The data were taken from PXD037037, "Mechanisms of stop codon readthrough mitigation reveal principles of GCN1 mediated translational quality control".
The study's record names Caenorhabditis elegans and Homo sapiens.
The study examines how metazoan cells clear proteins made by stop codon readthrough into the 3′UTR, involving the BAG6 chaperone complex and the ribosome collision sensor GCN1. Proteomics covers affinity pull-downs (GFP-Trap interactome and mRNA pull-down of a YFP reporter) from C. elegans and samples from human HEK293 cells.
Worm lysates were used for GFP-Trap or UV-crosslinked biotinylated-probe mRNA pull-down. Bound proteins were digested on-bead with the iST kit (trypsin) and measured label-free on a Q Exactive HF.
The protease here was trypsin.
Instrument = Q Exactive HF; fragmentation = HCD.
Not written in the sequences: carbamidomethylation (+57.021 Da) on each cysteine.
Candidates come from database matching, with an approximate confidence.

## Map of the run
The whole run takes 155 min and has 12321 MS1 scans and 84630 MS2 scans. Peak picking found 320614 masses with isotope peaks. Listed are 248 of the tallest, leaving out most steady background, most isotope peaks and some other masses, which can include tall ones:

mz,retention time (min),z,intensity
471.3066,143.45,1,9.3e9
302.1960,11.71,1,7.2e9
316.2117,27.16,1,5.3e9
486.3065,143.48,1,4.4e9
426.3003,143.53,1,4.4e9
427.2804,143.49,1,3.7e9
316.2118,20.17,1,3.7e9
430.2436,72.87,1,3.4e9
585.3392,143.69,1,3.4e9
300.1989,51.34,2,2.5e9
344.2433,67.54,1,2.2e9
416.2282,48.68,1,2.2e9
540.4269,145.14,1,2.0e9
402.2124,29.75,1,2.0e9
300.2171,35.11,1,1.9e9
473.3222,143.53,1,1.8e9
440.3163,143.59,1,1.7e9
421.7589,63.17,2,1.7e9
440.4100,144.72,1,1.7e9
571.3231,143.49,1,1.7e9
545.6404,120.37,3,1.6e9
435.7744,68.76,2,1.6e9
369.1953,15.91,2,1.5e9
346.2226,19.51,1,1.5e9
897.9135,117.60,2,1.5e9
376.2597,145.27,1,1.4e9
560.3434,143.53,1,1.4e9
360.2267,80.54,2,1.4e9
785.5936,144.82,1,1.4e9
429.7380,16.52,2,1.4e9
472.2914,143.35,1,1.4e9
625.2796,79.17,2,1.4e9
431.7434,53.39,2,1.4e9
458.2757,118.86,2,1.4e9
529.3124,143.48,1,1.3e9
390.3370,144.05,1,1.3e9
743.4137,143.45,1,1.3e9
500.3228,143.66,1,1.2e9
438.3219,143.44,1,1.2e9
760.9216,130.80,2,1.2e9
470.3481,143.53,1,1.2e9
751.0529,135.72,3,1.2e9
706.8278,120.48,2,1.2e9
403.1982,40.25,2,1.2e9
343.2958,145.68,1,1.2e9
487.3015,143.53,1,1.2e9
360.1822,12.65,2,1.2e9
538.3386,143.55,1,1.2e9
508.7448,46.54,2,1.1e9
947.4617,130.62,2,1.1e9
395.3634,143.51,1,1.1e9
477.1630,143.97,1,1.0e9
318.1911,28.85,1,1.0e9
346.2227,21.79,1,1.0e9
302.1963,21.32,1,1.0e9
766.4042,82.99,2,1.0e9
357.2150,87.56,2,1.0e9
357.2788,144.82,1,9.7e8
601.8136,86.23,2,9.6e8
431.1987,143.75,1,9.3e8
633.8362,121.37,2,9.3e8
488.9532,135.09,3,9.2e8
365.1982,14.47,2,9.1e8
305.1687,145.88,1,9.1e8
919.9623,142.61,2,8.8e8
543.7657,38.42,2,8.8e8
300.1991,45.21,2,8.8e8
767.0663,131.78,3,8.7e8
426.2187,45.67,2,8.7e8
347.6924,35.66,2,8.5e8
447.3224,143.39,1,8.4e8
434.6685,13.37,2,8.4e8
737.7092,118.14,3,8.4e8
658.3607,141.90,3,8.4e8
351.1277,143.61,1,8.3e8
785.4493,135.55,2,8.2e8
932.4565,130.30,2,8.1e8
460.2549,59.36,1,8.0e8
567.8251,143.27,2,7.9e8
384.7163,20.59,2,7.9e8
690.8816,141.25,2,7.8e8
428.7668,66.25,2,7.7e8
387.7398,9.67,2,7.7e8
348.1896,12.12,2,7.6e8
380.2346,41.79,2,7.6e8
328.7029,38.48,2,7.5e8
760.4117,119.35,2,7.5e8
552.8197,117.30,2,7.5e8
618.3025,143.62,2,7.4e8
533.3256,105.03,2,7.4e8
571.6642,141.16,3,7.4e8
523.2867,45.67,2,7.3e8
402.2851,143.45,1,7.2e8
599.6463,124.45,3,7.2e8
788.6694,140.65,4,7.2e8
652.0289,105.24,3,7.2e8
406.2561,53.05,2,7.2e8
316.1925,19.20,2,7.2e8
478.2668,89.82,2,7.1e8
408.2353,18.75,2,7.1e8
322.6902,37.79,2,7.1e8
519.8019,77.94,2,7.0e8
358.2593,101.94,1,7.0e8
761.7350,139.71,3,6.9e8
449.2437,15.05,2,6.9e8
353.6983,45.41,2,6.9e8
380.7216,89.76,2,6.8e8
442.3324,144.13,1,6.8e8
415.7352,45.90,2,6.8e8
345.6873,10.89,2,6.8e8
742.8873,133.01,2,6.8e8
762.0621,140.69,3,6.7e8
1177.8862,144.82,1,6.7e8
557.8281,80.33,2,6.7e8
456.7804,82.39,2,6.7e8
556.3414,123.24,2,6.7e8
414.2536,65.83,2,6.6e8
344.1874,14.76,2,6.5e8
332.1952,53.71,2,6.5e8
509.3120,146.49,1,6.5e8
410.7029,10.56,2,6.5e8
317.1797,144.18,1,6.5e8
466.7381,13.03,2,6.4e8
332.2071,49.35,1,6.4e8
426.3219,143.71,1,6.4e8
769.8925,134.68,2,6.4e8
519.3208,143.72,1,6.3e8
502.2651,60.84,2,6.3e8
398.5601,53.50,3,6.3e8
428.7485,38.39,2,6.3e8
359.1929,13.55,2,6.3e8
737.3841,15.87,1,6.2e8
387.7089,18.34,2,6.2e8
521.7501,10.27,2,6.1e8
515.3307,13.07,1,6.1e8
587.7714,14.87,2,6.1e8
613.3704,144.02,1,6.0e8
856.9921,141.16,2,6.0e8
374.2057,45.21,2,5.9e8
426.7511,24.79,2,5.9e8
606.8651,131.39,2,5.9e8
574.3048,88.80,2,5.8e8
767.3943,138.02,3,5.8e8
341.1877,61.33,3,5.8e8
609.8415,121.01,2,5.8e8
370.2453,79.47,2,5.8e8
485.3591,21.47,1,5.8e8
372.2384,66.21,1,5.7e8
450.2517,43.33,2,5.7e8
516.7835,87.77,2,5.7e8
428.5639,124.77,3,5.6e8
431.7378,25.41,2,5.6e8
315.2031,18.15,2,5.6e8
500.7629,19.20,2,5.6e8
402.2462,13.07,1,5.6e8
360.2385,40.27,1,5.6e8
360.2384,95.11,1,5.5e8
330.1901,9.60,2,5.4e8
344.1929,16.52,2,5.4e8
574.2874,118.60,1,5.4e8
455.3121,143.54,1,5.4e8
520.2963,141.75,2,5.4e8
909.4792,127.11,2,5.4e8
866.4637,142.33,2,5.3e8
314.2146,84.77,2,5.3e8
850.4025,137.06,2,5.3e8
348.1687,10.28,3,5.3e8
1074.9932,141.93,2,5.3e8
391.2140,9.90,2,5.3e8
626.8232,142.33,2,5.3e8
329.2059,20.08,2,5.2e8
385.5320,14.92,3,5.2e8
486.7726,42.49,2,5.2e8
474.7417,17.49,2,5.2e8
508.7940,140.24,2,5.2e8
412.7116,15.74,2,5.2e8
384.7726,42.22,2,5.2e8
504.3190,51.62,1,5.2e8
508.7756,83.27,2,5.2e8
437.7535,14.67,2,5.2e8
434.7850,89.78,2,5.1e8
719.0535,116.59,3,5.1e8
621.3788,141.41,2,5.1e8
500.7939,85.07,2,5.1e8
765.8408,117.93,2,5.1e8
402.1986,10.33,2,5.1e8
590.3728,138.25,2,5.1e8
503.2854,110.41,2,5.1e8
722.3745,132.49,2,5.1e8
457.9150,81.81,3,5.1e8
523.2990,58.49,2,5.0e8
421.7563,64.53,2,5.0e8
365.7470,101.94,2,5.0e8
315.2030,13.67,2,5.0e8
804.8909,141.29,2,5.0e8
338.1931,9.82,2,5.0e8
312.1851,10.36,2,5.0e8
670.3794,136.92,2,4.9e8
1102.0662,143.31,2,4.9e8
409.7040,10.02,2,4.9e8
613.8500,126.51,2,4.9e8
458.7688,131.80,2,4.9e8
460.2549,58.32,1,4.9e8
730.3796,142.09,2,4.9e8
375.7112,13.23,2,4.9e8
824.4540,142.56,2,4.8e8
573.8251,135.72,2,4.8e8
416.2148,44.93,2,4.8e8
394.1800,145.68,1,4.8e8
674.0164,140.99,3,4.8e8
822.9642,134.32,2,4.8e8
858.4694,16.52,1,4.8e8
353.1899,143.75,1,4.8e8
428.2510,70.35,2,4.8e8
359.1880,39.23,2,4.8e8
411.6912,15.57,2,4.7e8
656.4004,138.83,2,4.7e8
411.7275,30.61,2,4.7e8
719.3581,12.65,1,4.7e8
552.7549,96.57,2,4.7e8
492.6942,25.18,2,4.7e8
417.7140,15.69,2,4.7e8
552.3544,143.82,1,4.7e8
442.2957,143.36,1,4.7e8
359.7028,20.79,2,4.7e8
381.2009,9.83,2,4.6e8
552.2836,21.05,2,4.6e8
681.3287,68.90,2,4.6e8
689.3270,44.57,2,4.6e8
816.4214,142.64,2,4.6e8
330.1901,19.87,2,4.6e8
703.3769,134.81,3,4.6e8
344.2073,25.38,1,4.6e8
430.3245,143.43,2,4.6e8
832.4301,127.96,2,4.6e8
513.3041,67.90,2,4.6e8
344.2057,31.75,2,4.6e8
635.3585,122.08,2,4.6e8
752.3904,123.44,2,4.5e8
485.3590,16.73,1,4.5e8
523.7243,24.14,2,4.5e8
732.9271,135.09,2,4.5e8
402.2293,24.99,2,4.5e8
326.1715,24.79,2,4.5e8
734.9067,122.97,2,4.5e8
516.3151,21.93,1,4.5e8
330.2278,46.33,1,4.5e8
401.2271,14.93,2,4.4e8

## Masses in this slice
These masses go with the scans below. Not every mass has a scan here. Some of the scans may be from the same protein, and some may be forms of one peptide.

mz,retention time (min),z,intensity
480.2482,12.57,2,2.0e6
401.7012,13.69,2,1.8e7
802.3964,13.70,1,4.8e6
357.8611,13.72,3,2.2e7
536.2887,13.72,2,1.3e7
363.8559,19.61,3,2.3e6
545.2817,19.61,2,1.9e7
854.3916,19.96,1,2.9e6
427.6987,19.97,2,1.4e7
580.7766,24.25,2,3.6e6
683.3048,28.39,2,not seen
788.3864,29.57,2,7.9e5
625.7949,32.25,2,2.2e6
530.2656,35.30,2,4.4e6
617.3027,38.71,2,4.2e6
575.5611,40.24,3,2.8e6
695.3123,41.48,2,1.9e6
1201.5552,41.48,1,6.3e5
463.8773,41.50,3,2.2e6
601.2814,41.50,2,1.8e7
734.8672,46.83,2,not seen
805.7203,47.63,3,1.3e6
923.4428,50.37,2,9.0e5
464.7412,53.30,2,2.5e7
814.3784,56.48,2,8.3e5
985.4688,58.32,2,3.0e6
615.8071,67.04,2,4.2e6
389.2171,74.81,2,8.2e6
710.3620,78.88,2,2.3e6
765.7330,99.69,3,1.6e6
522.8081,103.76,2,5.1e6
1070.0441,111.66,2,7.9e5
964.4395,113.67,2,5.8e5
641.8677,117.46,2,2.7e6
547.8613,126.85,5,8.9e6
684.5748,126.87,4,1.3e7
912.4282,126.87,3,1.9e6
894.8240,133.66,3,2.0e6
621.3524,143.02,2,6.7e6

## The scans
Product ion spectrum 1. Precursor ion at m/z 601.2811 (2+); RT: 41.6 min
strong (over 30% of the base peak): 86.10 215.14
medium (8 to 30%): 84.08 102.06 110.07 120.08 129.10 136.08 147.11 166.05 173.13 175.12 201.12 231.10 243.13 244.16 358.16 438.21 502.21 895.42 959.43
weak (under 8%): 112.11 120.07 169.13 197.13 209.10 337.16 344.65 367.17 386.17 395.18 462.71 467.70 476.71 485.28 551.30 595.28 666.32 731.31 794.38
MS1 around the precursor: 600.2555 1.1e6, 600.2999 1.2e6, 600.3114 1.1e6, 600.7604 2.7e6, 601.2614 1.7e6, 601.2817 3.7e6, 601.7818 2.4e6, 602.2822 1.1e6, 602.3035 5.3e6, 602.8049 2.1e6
Peptide: IEDLTQHAQM(ox) (almost certain, 98%)
Protein: Nascent polypeptide-associated complex subunit alpha (icd-2, Q86S66)
Labelled peaks:
imm L/I 86.10
imm E 102.06
imm H 110.07
y1+ 166.05
int. HA 209.10
a2+ 215.14
b2+ 243.13
int. QHA 337.16
b3+ 358.16
int. TQH 367.17
y4-CH4SO+ 438.21
y4+ 502.21
y6+ 731.31
y8+ 959.43

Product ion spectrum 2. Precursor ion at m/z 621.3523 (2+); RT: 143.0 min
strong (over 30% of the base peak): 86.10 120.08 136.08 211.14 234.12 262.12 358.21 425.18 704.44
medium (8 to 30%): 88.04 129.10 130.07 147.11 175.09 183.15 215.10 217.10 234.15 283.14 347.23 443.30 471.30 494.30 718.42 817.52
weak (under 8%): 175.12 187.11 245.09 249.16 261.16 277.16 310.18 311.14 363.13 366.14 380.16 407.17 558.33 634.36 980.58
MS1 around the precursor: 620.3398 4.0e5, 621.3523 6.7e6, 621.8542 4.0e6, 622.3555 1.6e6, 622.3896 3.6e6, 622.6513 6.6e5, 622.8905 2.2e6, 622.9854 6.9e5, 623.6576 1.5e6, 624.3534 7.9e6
Peptide: NFYLPLFISK (almost certain, 99%)
Protein: AP-2 complex subunit alpha (apa-2, Q22601)
Labelled peaks:
imm L/I 86.10
imm F 120.08
y1-H2O+ 129.10
imm Y 136.08
y1+ 147.11
int. LP-CO 183.15
int. LP 211.14
a2+ 234.12
y2+ 234.15
b2-NH3+ 245.09
int. YL-CO 249.16
int. LF 261.16
b2+ 262.12
int. YL 277.16
int. FY-CO 283.14
int. FY 311.14
y3+ 347.23
int. PLF 358.21
b3-H2O+ 407.17
b3+ 425.18
int. LPLF 471.30
y4+ 494.30
int. PLFIS 558.33
y6+ 704.44
y7+ 817.52
y8+ 980.58

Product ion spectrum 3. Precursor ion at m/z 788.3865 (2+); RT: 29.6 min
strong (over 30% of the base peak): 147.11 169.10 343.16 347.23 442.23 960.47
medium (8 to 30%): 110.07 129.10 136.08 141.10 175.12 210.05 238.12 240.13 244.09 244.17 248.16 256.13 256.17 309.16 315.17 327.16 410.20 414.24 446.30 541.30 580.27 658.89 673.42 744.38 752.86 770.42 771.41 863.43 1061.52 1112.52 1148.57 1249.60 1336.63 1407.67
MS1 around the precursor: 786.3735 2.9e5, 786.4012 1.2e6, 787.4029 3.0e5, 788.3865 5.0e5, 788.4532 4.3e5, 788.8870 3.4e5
Peptide: APASTSTPASSTPGTSR (almost certain, 99%)
Protein: Tyrosine-protein phosphatase vhp-1 (vhp-1, Q10038)
Labelled peaks:
a2+ 141.10
b2+ 169.10
y1+ 175.12
b3+ 240.13
b4-H2O+ 309.16
b4+ 327.16
int. PASS 343.16
b5-H2O+ 410.20
y16++ 752.86
y9+ 863.43
y10+ 960.47
y11+ 1061.52
y12+ 1148.57
y13+ 1249.60
y14+ 1336.63
y15+ 1407.67

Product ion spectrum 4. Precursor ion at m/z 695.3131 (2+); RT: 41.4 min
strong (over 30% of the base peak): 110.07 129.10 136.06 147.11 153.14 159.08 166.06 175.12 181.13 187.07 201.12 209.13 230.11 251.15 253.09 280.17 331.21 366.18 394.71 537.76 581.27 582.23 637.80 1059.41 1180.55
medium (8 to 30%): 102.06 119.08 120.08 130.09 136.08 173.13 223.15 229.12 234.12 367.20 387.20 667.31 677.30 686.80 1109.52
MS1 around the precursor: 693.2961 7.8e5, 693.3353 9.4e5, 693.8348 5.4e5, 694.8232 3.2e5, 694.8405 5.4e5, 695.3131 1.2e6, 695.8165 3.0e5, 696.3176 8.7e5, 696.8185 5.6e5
Peptide: DAEGNDRWDGVR (almost certain, 99%)
Protein: Lysophospholipid acyltransferase 5 (mboa-6, O01925)
Labelled peaks:
imm E 102.06
a2+ 159.08
y1+ 175.12
b2+ 187.07
y3+ 331.21
y6++ 394.71
y9++ 537.76
y11++ 637.80
precursor-NH3++ 686.80
b9+ 1059.41

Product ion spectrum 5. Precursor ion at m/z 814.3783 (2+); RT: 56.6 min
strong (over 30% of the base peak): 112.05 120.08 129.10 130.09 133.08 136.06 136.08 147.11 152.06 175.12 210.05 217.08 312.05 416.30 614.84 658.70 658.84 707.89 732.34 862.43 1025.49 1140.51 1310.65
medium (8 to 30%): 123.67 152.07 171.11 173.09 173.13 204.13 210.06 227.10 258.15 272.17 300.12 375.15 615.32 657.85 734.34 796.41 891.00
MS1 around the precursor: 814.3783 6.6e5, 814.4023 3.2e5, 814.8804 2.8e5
Peptide: TSEGLDYSEDDIRK (almost certain, 98%)
Protein: J domain-containing protein (dnj-22, O17002)
Labelled peaks:
y1-H2O+ 129.10
y1-NH3+ 130.09
imm Y 136.08
y1+ 147.11
b3-H2O+ 300.12
b4+ 375.15
y3+ 416.30
y7+ 862.43
y8+ 1025.49
y9+ 1140.51
y11+ 1310.65

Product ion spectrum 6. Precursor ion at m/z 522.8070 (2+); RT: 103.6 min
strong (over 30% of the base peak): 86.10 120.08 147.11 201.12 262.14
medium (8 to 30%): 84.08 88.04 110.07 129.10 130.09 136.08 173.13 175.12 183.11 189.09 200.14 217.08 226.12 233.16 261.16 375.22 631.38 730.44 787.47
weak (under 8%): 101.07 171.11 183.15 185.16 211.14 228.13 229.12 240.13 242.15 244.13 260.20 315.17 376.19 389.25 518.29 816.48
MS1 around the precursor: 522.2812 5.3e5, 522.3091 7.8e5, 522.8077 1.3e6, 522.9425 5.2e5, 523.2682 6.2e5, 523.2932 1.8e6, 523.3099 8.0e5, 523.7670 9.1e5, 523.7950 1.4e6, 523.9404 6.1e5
Peptide: GSIGVLETLR (almost certain, 99%)
Protein: FERM domain-containing protein (tln-1, G5EGK1)
Labelled peaks:
imm L/I 86.10
y1+ 175.12
b3-H2O+ 240.13
b4+ 315.17
y3+ 389.25
y4+ 518.29
y5+ 631.38
y6+ 730.44
y7+ 787.47

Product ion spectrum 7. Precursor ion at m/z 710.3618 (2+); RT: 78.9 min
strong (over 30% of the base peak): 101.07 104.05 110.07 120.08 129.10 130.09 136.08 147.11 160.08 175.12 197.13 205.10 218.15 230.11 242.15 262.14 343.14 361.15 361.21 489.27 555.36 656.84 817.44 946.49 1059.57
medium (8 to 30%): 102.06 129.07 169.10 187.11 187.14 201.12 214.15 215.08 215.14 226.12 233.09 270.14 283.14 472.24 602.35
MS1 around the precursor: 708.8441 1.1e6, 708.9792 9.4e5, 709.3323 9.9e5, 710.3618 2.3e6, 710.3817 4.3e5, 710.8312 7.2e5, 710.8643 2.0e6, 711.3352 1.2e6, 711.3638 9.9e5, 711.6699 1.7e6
Peptide: MTQLESQLQVDK (almost certain, 99%)
Protein: Nucleoporin Nup54 alpha-helical domain-containing protein (npp-1, Q9U3B9)
Labelled peaks:
imm Q 101.07
imm E 102.06
imm M 104.05
y1-H2O+ 129.10
y1-NH3+ 130.09
y1+ 147.11
a2+ 205.10
b2-H2O+ 215.08
b2+ 233.09
y2+ 262.14
b3-H2O+ 343.14
b3+ 361.15
y3+ 361.21
y4-NH3+ 472.24
y4+ 489.27
y5+ 602.35
y7+ 817.44
y8+ 946.49
y9+ 1059.57

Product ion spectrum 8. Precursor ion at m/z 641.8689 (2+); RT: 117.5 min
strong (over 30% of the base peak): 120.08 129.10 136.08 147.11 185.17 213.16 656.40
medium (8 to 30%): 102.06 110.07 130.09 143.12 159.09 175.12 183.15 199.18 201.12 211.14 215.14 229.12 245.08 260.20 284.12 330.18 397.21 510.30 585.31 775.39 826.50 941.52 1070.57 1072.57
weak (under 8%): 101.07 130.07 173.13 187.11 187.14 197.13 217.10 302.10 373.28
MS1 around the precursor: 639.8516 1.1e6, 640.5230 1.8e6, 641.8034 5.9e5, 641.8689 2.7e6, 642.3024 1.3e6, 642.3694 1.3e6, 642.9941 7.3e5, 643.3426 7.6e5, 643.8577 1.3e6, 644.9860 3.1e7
Peptide: IVEDGIPGELLK (almost certain, 99%)
Protein: ABC transmembrane type-1 domain-containing protein (mrp-3, Q19048)
Labelled peaks:
imm E 102.06
y1-H2O+ 129.10
y1-NH3+ 130.09
y1+ 147.11
int. IP-CO 183.15
a2+ 185.17
int. VE-CO 201.12
int. IP 211.14
b2+ 213.16
int. VE 229.12
int. ED 245.08
y2+ 260.20
int. PGE 284.12
int. EDG 302.10
y3+ 373.28
int. IPGE 397.21
int. PGELL 510.30
y6+ 656.40
y8+ 826.50
y9+ 941.52
y10+ 1070.57

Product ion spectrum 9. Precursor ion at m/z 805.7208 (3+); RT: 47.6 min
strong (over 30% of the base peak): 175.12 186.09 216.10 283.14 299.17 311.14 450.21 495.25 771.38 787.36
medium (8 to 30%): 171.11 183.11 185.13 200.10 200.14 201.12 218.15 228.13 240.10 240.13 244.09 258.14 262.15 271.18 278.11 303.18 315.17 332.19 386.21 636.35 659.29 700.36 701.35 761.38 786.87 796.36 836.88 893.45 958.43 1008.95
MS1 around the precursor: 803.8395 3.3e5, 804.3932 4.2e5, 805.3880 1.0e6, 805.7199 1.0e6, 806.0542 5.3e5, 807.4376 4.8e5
Peptide: LGQVTNETTQEQQEQHIM(ox)QR picked at isotope +1 (highly likely, 85%); alternatively anything else (less likely, 15%)
Protein: FERM domain-containing protein (tln-1, G5EGK1)
Labelled peaks:
b2+ 171.11
y1+ 175.12
a3+ 271.18
b3+ 299.17
y2+ 303.18
int. VTN 315.17
y3-CH4SO+ 386.21
y3+ 450.21
y5-CH4SO+ 636.35
y5+ 700.36
y13++ 836.88
y15++ 958.43
y16++ 1008.95

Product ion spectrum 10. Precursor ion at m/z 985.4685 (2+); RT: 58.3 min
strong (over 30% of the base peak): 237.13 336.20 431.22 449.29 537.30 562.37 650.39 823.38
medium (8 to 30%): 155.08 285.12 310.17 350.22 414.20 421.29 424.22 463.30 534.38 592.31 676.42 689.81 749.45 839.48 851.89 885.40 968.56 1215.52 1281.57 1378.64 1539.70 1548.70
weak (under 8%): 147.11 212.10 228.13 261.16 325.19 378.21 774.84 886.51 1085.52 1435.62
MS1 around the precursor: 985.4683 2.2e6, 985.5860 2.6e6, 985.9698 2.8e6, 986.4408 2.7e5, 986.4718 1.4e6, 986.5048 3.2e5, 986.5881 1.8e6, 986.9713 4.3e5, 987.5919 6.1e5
Peptide: GPLGPP(ox)GPP(ox)GPEGPNGEP(ox)GNK (more likely than not, 70%); alternatively anything else (less likely, 30%)
Protein: Nematode cuticle collagen N-terminal domain-containing protein (col-124, Q9NAR3), if the peptide is right
Labelled peaks:
y1+ 147.11
b2+ 155.08
y2+ 261.16
int. P(ox)GN 285.12
b4+ 325.19
y4-NH3+ 414.20
y4+ 431.22
b7+ 592.31
y14++ 689.81
y16++ 774.84
y17++ 823.38
y18++ 851.89
y9+ 885.40
b12+ 1085.52
y13+ 1281.57
y14+ 1378.64
b17+ 1539.70
y16+ 1548.70

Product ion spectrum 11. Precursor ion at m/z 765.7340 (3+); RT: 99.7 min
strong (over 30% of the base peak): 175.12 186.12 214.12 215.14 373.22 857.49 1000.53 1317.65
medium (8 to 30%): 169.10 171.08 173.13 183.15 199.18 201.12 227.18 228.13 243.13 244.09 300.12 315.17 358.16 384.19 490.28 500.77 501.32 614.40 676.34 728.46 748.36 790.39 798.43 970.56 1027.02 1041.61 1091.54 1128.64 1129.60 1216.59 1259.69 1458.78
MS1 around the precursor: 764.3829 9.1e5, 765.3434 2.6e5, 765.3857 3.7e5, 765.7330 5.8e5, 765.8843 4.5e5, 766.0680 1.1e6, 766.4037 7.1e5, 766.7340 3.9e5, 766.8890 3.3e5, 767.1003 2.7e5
Relative to scan 1, this peptide measures about 1093.63 Da heavier. Recurring here: that scan's b2+ and b3+. Shifted by that mass: that scan's y1+ to 1259.69 (y11+ here).
Peptide: IEDLTQHAQMSAIENLKPTR (almost certain, 99%)
Protein: Nascent polypeptide-associated complex subunit alpha (icd-2, Q86S66)
Labelled peaks:
y1+ 175.12
a2+ 215.14
b2+ 243.13
b3+ 358.16
y3+ 373.22
y4+ 501.32
y5+ 614.40
y14++ 798.43
y7+ 857.49
y8+ 970.56
y18++ 1027.02
y9+ 1041.61
y19++ 1091.54
y10+ 1128.64
y11+ 1259.69
y13+ 1458.78

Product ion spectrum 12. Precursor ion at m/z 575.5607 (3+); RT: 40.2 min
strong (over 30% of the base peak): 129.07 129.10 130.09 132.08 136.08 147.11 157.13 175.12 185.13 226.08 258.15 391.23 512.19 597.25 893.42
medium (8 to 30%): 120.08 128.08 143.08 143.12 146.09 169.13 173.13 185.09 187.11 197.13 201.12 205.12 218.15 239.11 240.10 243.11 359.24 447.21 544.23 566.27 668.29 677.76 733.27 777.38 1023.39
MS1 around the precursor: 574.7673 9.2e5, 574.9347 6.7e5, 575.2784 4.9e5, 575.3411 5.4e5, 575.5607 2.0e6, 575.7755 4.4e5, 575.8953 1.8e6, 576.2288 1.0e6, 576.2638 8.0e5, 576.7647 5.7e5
Peptide: no reliable match

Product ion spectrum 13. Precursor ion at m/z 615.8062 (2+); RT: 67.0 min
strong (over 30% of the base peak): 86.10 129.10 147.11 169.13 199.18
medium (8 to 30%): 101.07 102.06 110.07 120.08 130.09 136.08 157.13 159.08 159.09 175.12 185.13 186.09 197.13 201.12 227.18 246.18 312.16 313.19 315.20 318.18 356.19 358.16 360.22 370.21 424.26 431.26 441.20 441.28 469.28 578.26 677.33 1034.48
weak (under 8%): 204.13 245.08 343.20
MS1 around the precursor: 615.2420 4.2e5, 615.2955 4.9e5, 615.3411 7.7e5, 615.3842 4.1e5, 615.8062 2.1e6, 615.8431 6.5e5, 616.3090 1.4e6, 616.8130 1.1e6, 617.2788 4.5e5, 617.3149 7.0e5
Peptide: PVDEIVMENGK (almost certain, 99%)
Protein: Rab GDP dissociation inhibitor (gdi-1, Q2V4S2)
Labelled peaks:
imm L/I 86.10
imm E 102.06
y1-H2O+ 129.10
y1-NH3+ 130.09
y1+ 147.11
a2+ 169.13
b2+ 197.13
y2+ 204.13
int. DE 245.08
b3+ 312.16
y3+ 318.18
int. DEI 358.16
b4+ 441.20
y5+ 578.26
y6+ 677.33
y9+ 1034.48

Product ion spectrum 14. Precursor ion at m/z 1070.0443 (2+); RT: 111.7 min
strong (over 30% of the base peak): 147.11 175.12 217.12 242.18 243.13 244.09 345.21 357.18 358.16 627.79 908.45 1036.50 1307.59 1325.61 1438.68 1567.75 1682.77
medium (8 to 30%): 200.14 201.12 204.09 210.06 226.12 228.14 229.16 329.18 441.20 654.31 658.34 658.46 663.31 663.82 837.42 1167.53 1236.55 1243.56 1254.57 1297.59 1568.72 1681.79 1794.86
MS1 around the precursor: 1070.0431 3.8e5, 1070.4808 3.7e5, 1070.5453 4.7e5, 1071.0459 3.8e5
Relative to scan 11, this peptide measures about 156.11 Da lighter. The peaks in common include scan 11's b2+ and b3+. Shifted by that mass: that scan's y3+ to 217.12 (y2+ here), y4+ to 345.21 (y3+ here).
Peptide: IEDLTQHAQMSAIENLKPT (almost certain, 99%)
Protein: Nascent polypeptide-associated complex subunit alpha (icd-2, Q86S66)
Labelled peaks:
int. NL-CO 200.14
y2+ 217.12
int. NL 228.14
int. LK 242.18
b2+ 243.13
int. EN 244.09
y3+ 345.21
int. IEN 357.18
b3+ 358.16
b11++ 627.79
b12-H2O++ 654.31
b12++ 663.31
b12++ 13C 663.82
b7+ 837.42
b8+ 908.45
b9+ 1036.50
b10+ 1167.53
b11-H2O+ 1236.55
b11+ 1254.57
b12-H2O+ 1307.59
b12+ 1325.61
b13+ 1438.68
b14+ 1567.75
b15+ 1681.79
b16+ 1794.86

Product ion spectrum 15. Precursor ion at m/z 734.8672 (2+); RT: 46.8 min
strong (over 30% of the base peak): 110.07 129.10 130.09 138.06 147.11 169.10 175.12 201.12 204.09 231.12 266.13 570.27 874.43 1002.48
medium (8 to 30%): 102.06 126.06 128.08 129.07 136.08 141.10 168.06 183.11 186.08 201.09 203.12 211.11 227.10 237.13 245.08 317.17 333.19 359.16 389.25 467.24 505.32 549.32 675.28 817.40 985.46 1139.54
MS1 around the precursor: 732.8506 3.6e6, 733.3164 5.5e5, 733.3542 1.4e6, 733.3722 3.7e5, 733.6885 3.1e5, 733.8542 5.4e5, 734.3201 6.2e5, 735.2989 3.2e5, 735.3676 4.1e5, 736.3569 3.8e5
Peptide: MVVHQGPSEDLTR (almost certain, 99%)
Protein: FERM domain-containing protein (tln-1, G5EGK1)
Labelled peaks:
imm E 102.06
imm H 110.07
y1+ 175.12
a2+ 203.12
b2+ 231.12
y3+ 389.25
b4+ 467.24
y7+ 817.40
y8+ 874.43
y9-NH3+ 985.46
y9+ 1002.48
y10+ 1139.54

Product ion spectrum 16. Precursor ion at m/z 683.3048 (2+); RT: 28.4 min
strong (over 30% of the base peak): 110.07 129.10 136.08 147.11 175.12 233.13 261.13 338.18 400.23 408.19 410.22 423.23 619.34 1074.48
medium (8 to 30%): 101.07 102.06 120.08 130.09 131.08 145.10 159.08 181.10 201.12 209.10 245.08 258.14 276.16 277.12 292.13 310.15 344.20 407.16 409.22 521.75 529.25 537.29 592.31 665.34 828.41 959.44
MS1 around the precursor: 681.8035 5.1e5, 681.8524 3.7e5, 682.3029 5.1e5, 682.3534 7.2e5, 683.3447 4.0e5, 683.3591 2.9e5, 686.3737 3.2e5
Peptide: YQDMYQHPQR (almost certain, 99%)
Protein: FERM domain-containing protein (tln-1, G5EGK1)
Labelled peaks:
imm Q 101.07
imm H 110.07
imm Y 136.08
y1+ 175.12
b2+ 292.13
y3+ 400.23
b3+ 407.16
y4+ 537.29
y5+ 665.34
y6+ 828.41
y7+ 959.44
y8+ 1074.48

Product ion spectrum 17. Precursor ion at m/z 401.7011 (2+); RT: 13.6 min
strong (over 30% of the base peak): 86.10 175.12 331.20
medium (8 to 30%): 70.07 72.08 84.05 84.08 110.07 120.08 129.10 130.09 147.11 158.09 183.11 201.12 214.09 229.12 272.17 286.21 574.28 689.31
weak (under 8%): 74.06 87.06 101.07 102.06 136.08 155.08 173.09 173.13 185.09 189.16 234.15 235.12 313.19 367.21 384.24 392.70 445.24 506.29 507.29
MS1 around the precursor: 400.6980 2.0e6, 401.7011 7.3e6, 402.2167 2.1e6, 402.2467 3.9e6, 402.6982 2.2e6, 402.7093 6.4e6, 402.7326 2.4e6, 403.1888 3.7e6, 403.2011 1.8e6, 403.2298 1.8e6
Peptide: LDENPSK (almost certain, 99%)
Protein: FERM domain-containing protein (tln-1, G5EGK1)
Labelled peaks:
imm P 70.07
imm E-H2O 84.05
imm K-NH3 84.08
imm L/I 86.10
imm N 87.06
imm E 102.06
y1-H2O+ 129.10
y1-NH3+ 130.09
y1+ 147.11
int. PS 185.09
a2+ 201.12
b2+ 229.12
y2+ 234.15
y3-H2O+ 313.19
y3+ 331.20
precursor-H2O++ 392.70
y4+ 445.24
y5+ 574.28
y6+ 689.31

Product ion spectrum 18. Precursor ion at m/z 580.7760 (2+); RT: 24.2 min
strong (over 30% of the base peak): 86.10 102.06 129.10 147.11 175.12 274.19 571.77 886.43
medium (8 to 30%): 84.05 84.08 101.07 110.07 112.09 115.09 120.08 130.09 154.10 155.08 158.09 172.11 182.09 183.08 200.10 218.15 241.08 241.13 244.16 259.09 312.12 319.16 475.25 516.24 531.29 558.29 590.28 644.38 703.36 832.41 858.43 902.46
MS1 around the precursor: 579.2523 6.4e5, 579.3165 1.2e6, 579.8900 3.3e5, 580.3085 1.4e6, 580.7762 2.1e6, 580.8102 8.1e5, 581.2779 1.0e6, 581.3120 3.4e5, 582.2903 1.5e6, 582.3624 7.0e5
Peptide: QAEELDEQAK (almost certain, 99%)
Protein: Fatty acid amide hydrolase 1 (faah-1, Q17449)
Labelled peaks:
imm E-H2O 84.05
imm K-NH3 84.08
imm L/I 86.10
a1+ 101.07
imm E 102.06
y1-H2O+ 129.10
y1-NH3+ 130.09
y1+ 147.11
a2+ 172.11
b2-H2O+ 182.09
b2-NH3+ 183.08
b2+ 200.10
y2+ 218.15
b3-NH3+ 312.12
y4+ 475.25
precursor-H2O++ 571.77
y5+ 590.28
y6+ 703.36
y7+ 832.41

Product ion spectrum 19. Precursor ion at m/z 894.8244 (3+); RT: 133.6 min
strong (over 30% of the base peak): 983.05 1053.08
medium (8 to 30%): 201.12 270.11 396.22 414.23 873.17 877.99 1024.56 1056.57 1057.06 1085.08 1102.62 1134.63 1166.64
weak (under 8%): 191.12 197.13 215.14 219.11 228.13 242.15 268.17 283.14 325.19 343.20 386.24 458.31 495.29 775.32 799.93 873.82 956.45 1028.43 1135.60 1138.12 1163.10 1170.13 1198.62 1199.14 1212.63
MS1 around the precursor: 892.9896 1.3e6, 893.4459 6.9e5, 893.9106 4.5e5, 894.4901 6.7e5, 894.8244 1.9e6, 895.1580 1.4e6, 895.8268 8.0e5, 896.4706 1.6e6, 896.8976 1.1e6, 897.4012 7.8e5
Peptide: ATLGAVGM(ox)PIGVQVAAPPYREEAVLR picked at isotope +1 (highly likely, 90%)
Protein: Fatty acid amide hydrolase 1 (faah-1, Q17449)
Labelled peaks:
int. TL-H2O 197.13
int. TL 215.14
int. VQ 228.13
int. LGA 242.15
b3-H2O+ 268.17
b4-H2O+ 325.19
b4+ 343.20
a5+ 386.24
b5-H2O+ 396.22
b5+ 414.23
y4+ 458.31
b6-H2O+ 495.29
y14++ 799.93
y16++ 877.99
y18++ 983.05
y20-CH4SO++ 1053.08
y19++ 1056.57
y20++ 1085.08
y21-CH4SO++ 1102.62
y21++ 1134.63
y22++ 1170.13
y10-NH3+ 1212.63

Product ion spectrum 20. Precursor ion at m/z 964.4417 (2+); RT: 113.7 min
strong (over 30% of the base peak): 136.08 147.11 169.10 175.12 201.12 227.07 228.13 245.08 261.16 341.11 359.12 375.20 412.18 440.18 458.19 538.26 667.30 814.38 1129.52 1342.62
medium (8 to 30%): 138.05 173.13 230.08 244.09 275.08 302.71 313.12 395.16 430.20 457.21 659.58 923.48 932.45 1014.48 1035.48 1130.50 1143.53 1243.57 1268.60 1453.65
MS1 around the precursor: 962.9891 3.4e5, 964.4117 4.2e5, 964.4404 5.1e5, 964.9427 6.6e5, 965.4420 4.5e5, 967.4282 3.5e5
Peptide: EN(deam)NVQNVDSIFEYNNK (more likely than not, 75%); alternatively ENN(deam)VQNVDSIFEYNNK (less likely, 20%)
Same sequence; the site is what is uncertain.
Protein: COP9 signalosome complex subunit 5 (csn-5, P91001)
Labelled peaks (best match):
imm Y 136.08
y1+ 147.11
int. SI-CO 173.13
int. SI 201.12
b2-H2O+ 227.07
int. VQ 228.13
int. N(deam)N 230.08
b2+ 245.08
y2+ 261.16
b3-H2O+ 341.11
b3+ 359.12
y3+ 375.20
a4+ 430.20
b4-H2O+ 440.18
b4+ 458.19
y4+ 538.26
y5+ 667.30
y6+ 814.38
y8+ 1014.48
y9+ 1129.52
b11-H2O+ 1243.57
y11+ 1342.62
y12-NH3+ 1453.65

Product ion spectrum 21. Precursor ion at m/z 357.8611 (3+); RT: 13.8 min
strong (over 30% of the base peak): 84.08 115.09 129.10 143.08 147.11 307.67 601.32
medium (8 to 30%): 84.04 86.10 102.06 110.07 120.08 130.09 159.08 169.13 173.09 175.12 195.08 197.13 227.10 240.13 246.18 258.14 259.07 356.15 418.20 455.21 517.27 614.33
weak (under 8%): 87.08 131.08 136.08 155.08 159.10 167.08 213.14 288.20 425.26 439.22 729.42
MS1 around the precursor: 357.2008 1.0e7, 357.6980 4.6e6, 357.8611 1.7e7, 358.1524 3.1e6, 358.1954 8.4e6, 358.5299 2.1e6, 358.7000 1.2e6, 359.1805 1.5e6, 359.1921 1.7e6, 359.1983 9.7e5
Peptide: AAAEKPEEVK (almost certain, 99%)
Protein: Lysophospholipid acyltransferase 5 (mboa-6, O01925)
Labelled peaks:
imm E-H2O 84.04
imm K-NH3 84.08
imm E 102.06
a2+ 115.09
y1-H2O+ 129.10
y1-NH3+ 130.09
b2+ 143.08
y1+ 147.11
y2+ 246.18
int. PEE 356.15
int. PEEV 455.21
y5+ 601.32
y6+ 729.42

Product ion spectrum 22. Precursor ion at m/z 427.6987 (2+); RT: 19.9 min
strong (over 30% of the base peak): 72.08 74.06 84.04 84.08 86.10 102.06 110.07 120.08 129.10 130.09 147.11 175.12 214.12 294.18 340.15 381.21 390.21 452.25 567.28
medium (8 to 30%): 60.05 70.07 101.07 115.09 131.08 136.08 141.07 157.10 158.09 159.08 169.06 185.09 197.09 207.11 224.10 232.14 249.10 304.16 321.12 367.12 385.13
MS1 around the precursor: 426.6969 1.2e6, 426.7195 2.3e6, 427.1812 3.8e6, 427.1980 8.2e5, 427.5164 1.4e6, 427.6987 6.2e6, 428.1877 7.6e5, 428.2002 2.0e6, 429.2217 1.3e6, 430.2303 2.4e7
Peptide: EGTDASFK (almost certain, 99%)
Protein: DUF4362 domain-containing protein (y62h9a.4, Q9XWT4)
Labelled peaks:
imm S 60.05
imm T 74.06
imm E-H2O 84.04
imm K-NH3 84.08
a1+ 102.06
imm F 120.08
y1-H2O+ 129.10
y1-NH3+ 130.09
y1+ 147.11
a2+ 159.08
b2-H2O+ 169.06
y2+ 294.18
y3+ 381.21
b4-H2O+ 385.13
y4+ 452.25
y5+ 567.28

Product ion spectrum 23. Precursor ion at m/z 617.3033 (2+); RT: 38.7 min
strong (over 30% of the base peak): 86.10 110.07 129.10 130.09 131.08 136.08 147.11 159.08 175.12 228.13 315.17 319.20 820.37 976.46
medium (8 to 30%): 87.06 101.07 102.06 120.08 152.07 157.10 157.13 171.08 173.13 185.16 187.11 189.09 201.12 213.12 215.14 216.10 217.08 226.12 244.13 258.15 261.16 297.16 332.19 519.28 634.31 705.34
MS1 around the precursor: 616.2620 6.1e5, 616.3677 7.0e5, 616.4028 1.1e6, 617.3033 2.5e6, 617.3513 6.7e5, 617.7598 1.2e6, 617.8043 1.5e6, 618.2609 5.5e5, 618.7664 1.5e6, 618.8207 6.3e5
Peptide: SAVGVDADAETAK (almost certain, 99%)
Protein: Large ribosomal subunit protein P2 (rplp-2.2, Q9U1X9)
Labelled peaks:
imm E 102.06
y1-H2O+ 129.10
y1-NH3+ 130.09
a2+ 131.08
y1+ 147.11
int. VG 157.10
b2+ 159.08
y2-NH3+ 201.12
int. AVG 228.13
b3+ 258.15
b4-H2O+ 297.16
b4+ 315.17
y3+ 319.20
y5+ 519.28
y6+ 634.31
y7+ 705.34
y8+ 820.37
y10+ 976.46

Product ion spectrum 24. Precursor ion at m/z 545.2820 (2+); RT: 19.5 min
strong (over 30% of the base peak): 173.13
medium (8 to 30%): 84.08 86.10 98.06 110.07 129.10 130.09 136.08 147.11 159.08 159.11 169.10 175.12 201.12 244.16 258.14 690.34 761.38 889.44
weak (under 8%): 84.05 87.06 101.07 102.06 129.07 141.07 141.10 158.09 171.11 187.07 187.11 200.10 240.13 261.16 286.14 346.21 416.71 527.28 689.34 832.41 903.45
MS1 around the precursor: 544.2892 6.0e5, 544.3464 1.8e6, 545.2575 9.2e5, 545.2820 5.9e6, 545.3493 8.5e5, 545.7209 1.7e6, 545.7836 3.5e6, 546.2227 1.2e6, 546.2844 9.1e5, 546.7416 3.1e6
Peptide: SLGAASQEAQK (almost certain, 99%)
Protein: AP-2 complex subunit alpha (apa-2, Q22601)
Labelled peaks:
imm E-H2O 84.05
imm K-NH3 84.08
imm L/I 86.10
imm Q 101.07
imm E 102.06
int. GA 129.07
y1-H2O+ 129.10
y1-NH3+ 130.09
int. AS-H2O 141.07
y1+ 147.11
int. AS 159.08
int. LG 171.11
a2+ 173.13
int. AQ 200.10
b2+ 201.12
b3-H2O+ 240.13
b3+ 258.14
y3+ 346.21
y8++ 416.71
y6+ 690.34
y7+ 761.38
y8+ 832.41
y9+ 889.44

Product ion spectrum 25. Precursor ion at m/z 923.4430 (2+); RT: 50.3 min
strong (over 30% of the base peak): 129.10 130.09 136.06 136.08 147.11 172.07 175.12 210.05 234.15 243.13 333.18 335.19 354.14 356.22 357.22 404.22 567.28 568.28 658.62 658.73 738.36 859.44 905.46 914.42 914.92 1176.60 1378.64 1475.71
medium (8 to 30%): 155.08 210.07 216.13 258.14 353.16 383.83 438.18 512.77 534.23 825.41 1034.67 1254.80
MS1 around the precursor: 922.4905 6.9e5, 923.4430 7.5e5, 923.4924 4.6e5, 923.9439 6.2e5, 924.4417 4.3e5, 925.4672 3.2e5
Peptide: QAGNPSDHTLSQQFTSK (highly likely, 90%)
Protein: FERM domain-containing protein (tln-1, G5EGK1)
Labelled peaks:
y1-H2O+ 129.10
y1-NH3+ 130.09
y1+ 147.11
y2-H2O+ 216.13
y2+ 234.15
y3+ 335.19
b4-H2O+ 353.16
b4-NH3+ 354.14
y13++ 738.36
y7+ 825.41
precursor-NH3++ 914.92
y10+ 1176.60
y12+ 1378.64
y13+ 1475.71

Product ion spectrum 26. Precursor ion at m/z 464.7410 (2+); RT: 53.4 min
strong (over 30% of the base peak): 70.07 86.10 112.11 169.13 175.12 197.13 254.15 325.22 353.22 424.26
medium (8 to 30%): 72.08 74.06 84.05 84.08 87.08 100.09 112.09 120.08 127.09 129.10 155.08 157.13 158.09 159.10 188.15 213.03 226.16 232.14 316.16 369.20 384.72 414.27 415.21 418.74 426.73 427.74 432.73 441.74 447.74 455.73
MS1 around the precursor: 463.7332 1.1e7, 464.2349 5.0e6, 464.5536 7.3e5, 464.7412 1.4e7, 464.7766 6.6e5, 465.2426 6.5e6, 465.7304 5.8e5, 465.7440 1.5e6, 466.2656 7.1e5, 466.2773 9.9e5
Peptide: no confident match

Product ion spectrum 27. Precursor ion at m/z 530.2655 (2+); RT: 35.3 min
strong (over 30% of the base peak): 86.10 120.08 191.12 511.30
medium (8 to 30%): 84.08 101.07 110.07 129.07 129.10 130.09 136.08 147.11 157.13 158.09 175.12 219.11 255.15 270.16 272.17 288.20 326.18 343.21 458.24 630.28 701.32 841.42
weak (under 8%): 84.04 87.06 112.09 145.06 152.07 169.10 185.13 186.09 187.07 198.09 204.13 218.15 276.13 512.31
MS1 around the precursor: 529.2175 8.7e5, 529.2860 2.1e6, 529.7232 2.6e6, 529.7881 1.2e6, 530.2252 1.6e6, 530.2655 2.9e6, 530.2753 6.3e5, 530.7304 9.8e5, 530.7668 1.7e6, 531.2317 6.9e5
Peptide: FAGSADPAPAR (almost certain, 98%)
Protein: Protein YIF1 (yif-1, Q2PJ77)
Labelled peaks:
int. AG-CO 101.07
imm R-NH3 112.09
imm F 120.08
int. AG 129.07
int. GS 145.06
y1-NH3+ 158.09
int. PA 169.10
y1+ 175.12
int. AD 187.07
a2+ 191.12
b2+ 219.11
b3+ 276.13
y3-NH3+ 326.18
y3+ 343.21
y5+ 511.30
y9+ 841.42

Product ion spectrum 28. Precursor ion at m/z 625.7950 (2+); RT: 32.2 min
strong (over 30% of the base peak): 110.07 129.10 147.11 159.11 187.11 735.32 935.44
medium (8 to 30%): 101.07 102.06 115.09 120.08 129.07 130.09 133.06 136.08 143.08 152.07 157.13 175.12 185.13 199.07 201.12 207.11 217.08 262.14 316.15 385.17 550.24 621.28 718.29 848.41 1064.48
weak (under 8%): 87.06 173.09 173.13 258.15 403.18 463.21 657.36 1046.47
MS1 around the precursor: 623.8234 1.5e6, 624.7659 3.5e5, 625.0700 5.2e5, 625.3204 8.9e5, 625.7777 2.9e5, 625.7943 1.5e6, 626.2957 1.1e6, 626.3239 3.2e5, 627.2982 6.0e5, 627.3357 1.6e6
Peptide: SVESINASCQR (almost certain, 99%)
Protein: FERM domain-containing protein (tln-1, G5EGK1)
Labelled peaks:
imm N 87.06
imm Q 101.07
imm E 102.06
a2+ 159.11
int. SI-CO 173.13
y1+ 175.12
b2+ 187.11
int. ES-H2O 199.07
int. SI 201.12
int. ES 217.08
b3+ 316.15
b4-H2O+ 385.17
b4+ 403.18
y3+ 463.21
y4+ 550.24
y5+ 621.28
y6-NH3+ 718.29
y6+ 735.32
y7+ 848.41
y8+ 935.44
y9-H2O+ 1046.47
y9+ 1064.48

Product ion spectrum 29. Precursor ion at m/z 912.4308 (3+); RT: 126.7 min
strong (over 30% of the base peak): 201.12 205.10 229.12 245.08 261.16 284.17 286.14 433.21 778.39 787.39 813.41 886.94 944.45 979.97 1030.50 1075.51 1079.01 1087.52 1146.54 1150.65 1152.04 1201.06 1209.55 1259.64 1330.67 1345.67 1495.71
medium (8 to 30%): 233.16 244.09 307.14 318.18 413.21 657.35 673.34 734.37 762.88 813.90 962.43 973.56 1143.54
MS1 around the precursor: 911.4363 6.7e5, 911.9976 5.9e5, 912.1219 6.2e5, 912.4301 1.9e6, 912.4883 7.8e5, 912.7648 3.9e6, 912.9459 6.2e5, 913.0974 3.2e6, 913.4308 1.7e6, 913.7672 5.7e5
Peptide: FGLDENTADFTGHALALYRDDEHK (almost certain, 99%)
Protein: Rab GDP dissociation inhibitor (gdi-1, Q2V4S2)
Labelled peaks:
int. LD-CO 201.12
b2+ 205.10
int. LD 229.12
int. EN 244.09
int. DE 245.08
y2+ 284.17
int. GLD 286.14
b3+ 318.18
y3+ 413.21
b4+ 433.21
y12++ 734.37
y13++ 762.88
y14++ 813.41
y15++ 886.94
y16++ 944.45
y7+ 962.43
y17++ 979.97
y18++ 1030.50
y8+ 1075.51
y19-NH3++ 1079.01
y19++ 1087.52
y20-NH3++ 1143.54
y9+ 1146.54
y20++ 1152.04
y21-NH3++ 1201.06
y21++ 1209.55
y10+ 1259.64
y11+ 1330.67

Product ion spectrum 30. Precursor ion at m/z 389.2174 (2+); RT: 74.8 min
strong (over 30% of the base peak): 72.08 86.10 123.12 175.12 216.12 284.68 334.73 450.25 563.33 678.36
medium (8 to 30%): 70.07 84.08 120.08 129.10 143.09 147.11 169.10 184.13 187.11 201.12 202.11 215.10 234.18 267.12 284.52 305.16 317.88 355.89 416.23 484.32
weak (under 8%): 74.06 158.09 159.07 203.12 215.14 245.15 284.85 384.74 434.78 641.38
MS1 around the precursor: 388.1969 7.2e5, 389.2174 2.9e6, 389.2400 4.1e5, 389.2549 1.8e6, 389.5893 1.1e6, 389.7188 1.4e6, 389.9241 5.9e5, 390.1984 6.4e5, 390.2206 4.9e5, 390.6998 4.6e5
Peptide: VDIGAFR (almost certain, 98%)
Protein: COP9 signalosome complex subunit 5 (csn-5, P91001)
Labelled peaks:
imm V 72.08
imm L/I 86.10
imm F 120.08
y1-NH3+ 158.09
y1+ 175.12
a2+ 187.11
b2+ 215.10
y2-NH3+ 305.16
y4+ 450.25
y5+ 563.33
y6+ 678.36

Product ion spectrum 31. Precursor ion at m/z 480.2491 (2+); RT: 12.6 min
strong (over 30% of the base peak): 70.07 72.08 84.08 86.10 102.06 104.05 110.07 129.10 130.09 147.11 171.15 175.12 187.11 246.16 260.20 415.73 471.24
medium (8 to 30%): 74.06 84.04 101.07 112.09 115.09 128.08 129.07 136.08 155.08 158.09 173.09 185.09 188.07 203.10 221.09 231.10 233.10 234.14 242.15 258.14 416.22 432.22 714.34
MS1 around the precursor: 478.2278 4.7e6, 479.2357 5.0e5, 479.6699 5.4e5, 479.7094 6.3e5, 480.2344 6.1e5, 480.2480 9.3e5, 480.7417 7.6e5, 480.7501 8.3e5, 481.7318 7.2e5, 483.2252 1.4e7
Peptide: ERELGEAR (almost certain, 98%)
Protein: FERM domain-containing protein (tln-1, G5EGK1)
Labelled peaks:
imm E-H2O 84.04
imm L/I 86.10
a1+ 102.06
imm R-NH3 112.09
y1-NH3+ 158.09
y1+ 175.12
y2+ 246.16
y7++ 415.73
y4+ 432.22
precursor-H2O++ 471.24
b6+ 714.34

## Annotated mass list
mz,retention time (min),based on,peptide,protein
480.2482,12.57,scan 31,ERELGEAR,tln-1
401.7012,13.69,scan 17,LDENPSK,tln-1
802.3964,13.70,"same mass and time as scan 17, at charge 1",LDENPSK,tln-1
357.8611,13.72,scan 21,AAAEKPEEVK,mboa-6
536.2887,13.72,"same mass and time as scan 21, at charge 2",AAAEKPEEVK,mboa-6
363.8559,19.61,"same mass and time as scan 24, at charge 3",SLGAASQEAQK,apa-2
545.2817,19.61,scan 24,SLGAASQEAQK,apa-2
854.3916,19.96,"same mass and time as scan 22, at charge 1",EGTDASFK,y62h9a.4
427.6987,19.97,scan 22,EGTDASFK,y62h9a.4
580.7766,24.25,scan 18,QAEELDEQAK,faah-1
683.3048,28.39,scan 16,YQDMYQHPQR,tln-1
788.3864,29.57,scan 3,APASTSTPASSTPGTSR,vhp-1
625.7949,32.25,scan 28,SVESINASCQR,tln-1
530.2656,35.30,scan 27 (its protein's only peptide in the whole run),FAGSADPAPAR,yif-1 (rests on one peptide)
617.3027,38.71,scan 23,SAVGVDADAETAK,rplp-2.2
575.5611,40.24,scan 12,no label,-
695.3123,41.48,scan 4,DAEGNDRWDGVR,mboa-6
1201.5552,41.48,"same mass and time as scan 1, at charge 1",IEDLTQHAQM(ox),icd-2
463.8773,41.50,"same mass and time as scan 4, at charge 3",DAEGNDRWDGVR,mboa-6
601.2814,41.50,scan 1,IEDLTQHAQM(ox),icd-2
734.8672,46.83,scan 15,MVVHQGPSEDLTR,tln-1
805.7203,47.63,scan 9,LGQVTNETTQEQQEQHIM(ox)QR picked at isotope +1,tln-1
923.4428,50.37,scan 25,QAGNPSDHTLSQQFTSK,tln-1
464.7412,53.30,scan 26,no label,-
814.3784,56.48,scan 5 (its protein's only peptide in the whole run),TSEGLDYSEDDIRK,dnj-22 (rests on one peptide)
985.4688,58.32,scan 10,GPLGPP(ox)GPP(ox)GPEGPNGEP(ox)GNK (uncertain),"col-124, if the peptide is right"
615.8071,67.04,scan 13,PVDEIVMENGK,gdi-1
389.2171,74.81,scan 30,VDIGAFR,csn-5
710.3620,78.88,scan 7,MTQLESQLQVDK,npp-1
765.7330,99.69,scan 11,IEDLTQHAQMSAIENLKPTR,icd-2
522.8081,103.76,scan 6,GSIGVLETLR,tln-1
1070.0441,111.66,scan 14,IEDLTQHAQMSAIENLKPT,icd-2
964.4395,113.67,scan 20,EN(deam)NVQNVDSIFEYNNK (site uncertain),csn-5
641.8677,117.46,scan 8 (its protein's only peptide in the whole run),IVEDGIPGELLK,mrp-3 (rests on one peptide)
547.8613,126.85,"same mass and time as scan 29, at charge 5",FGLDENTADFTGHALALYRDDEHK,gdi-1
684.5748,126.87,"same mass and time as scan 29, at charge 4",FGLDENTADFTGHALALYRDDEHK,gdi-1
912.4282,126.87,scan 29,FGLDENTADFTGHALALYRDDEHK,gdi-1
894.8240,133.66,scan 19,ATLGAVGM(ox)PIGVQVAAPPYREEAVLR picked at isotope +1,faah-1
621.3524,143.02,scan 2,NFYLPLFISK,apa-2

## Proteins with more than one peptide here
- Scans 1, 11 and 14: 3 peptides of Nascent polypeptide-associated complex subunit alpha (icd-2, Q86S66). These scans cover residues 114-133 of its 195 residues.
- Scans 2 and 24: 2 peptides of AP-2 complex subunit alpha (apa-2, Q22601). These scans cover residues 802-811 and 829-839 of its 925 residues.
- Scans 4 and 21: 2 peptides of Lysophospholipid acyltransferase 5 (mboa-6, O01925). These scans cover residues 283-294 and 461-470 of its 473 residues.
- Scans 6, 9, 15, 16, 17, 25, 28 and 31: 8 peptides of FERM domain-containing protein (tln-1, G5EGK1). These scans cover residues 53-59, 518-527, 844-856, 927-946, 1324-1350, 1485-1495 and 2528-2535 of its 2553 residues.
- Scans 13 and 29: 2 peptides of Rab GDP dissociation inhibitor (gdi-1, Q2V4S2). These scans cover residues 176-199 and 255-265 of its 459 residues.
- Scans 18 and 19: 2 peptides of Fatty acid amide hydrolase 1 (faah-1, Q17449). These scans cover residues 113-122 and 535-560 of its 572 residues.
- Scans 20 and 30: 2 peptides of COP9 signalosome complex subunit 5 (csn-5, P91001). These scans cover residues 20-35 and 182-188 of its 368 residues.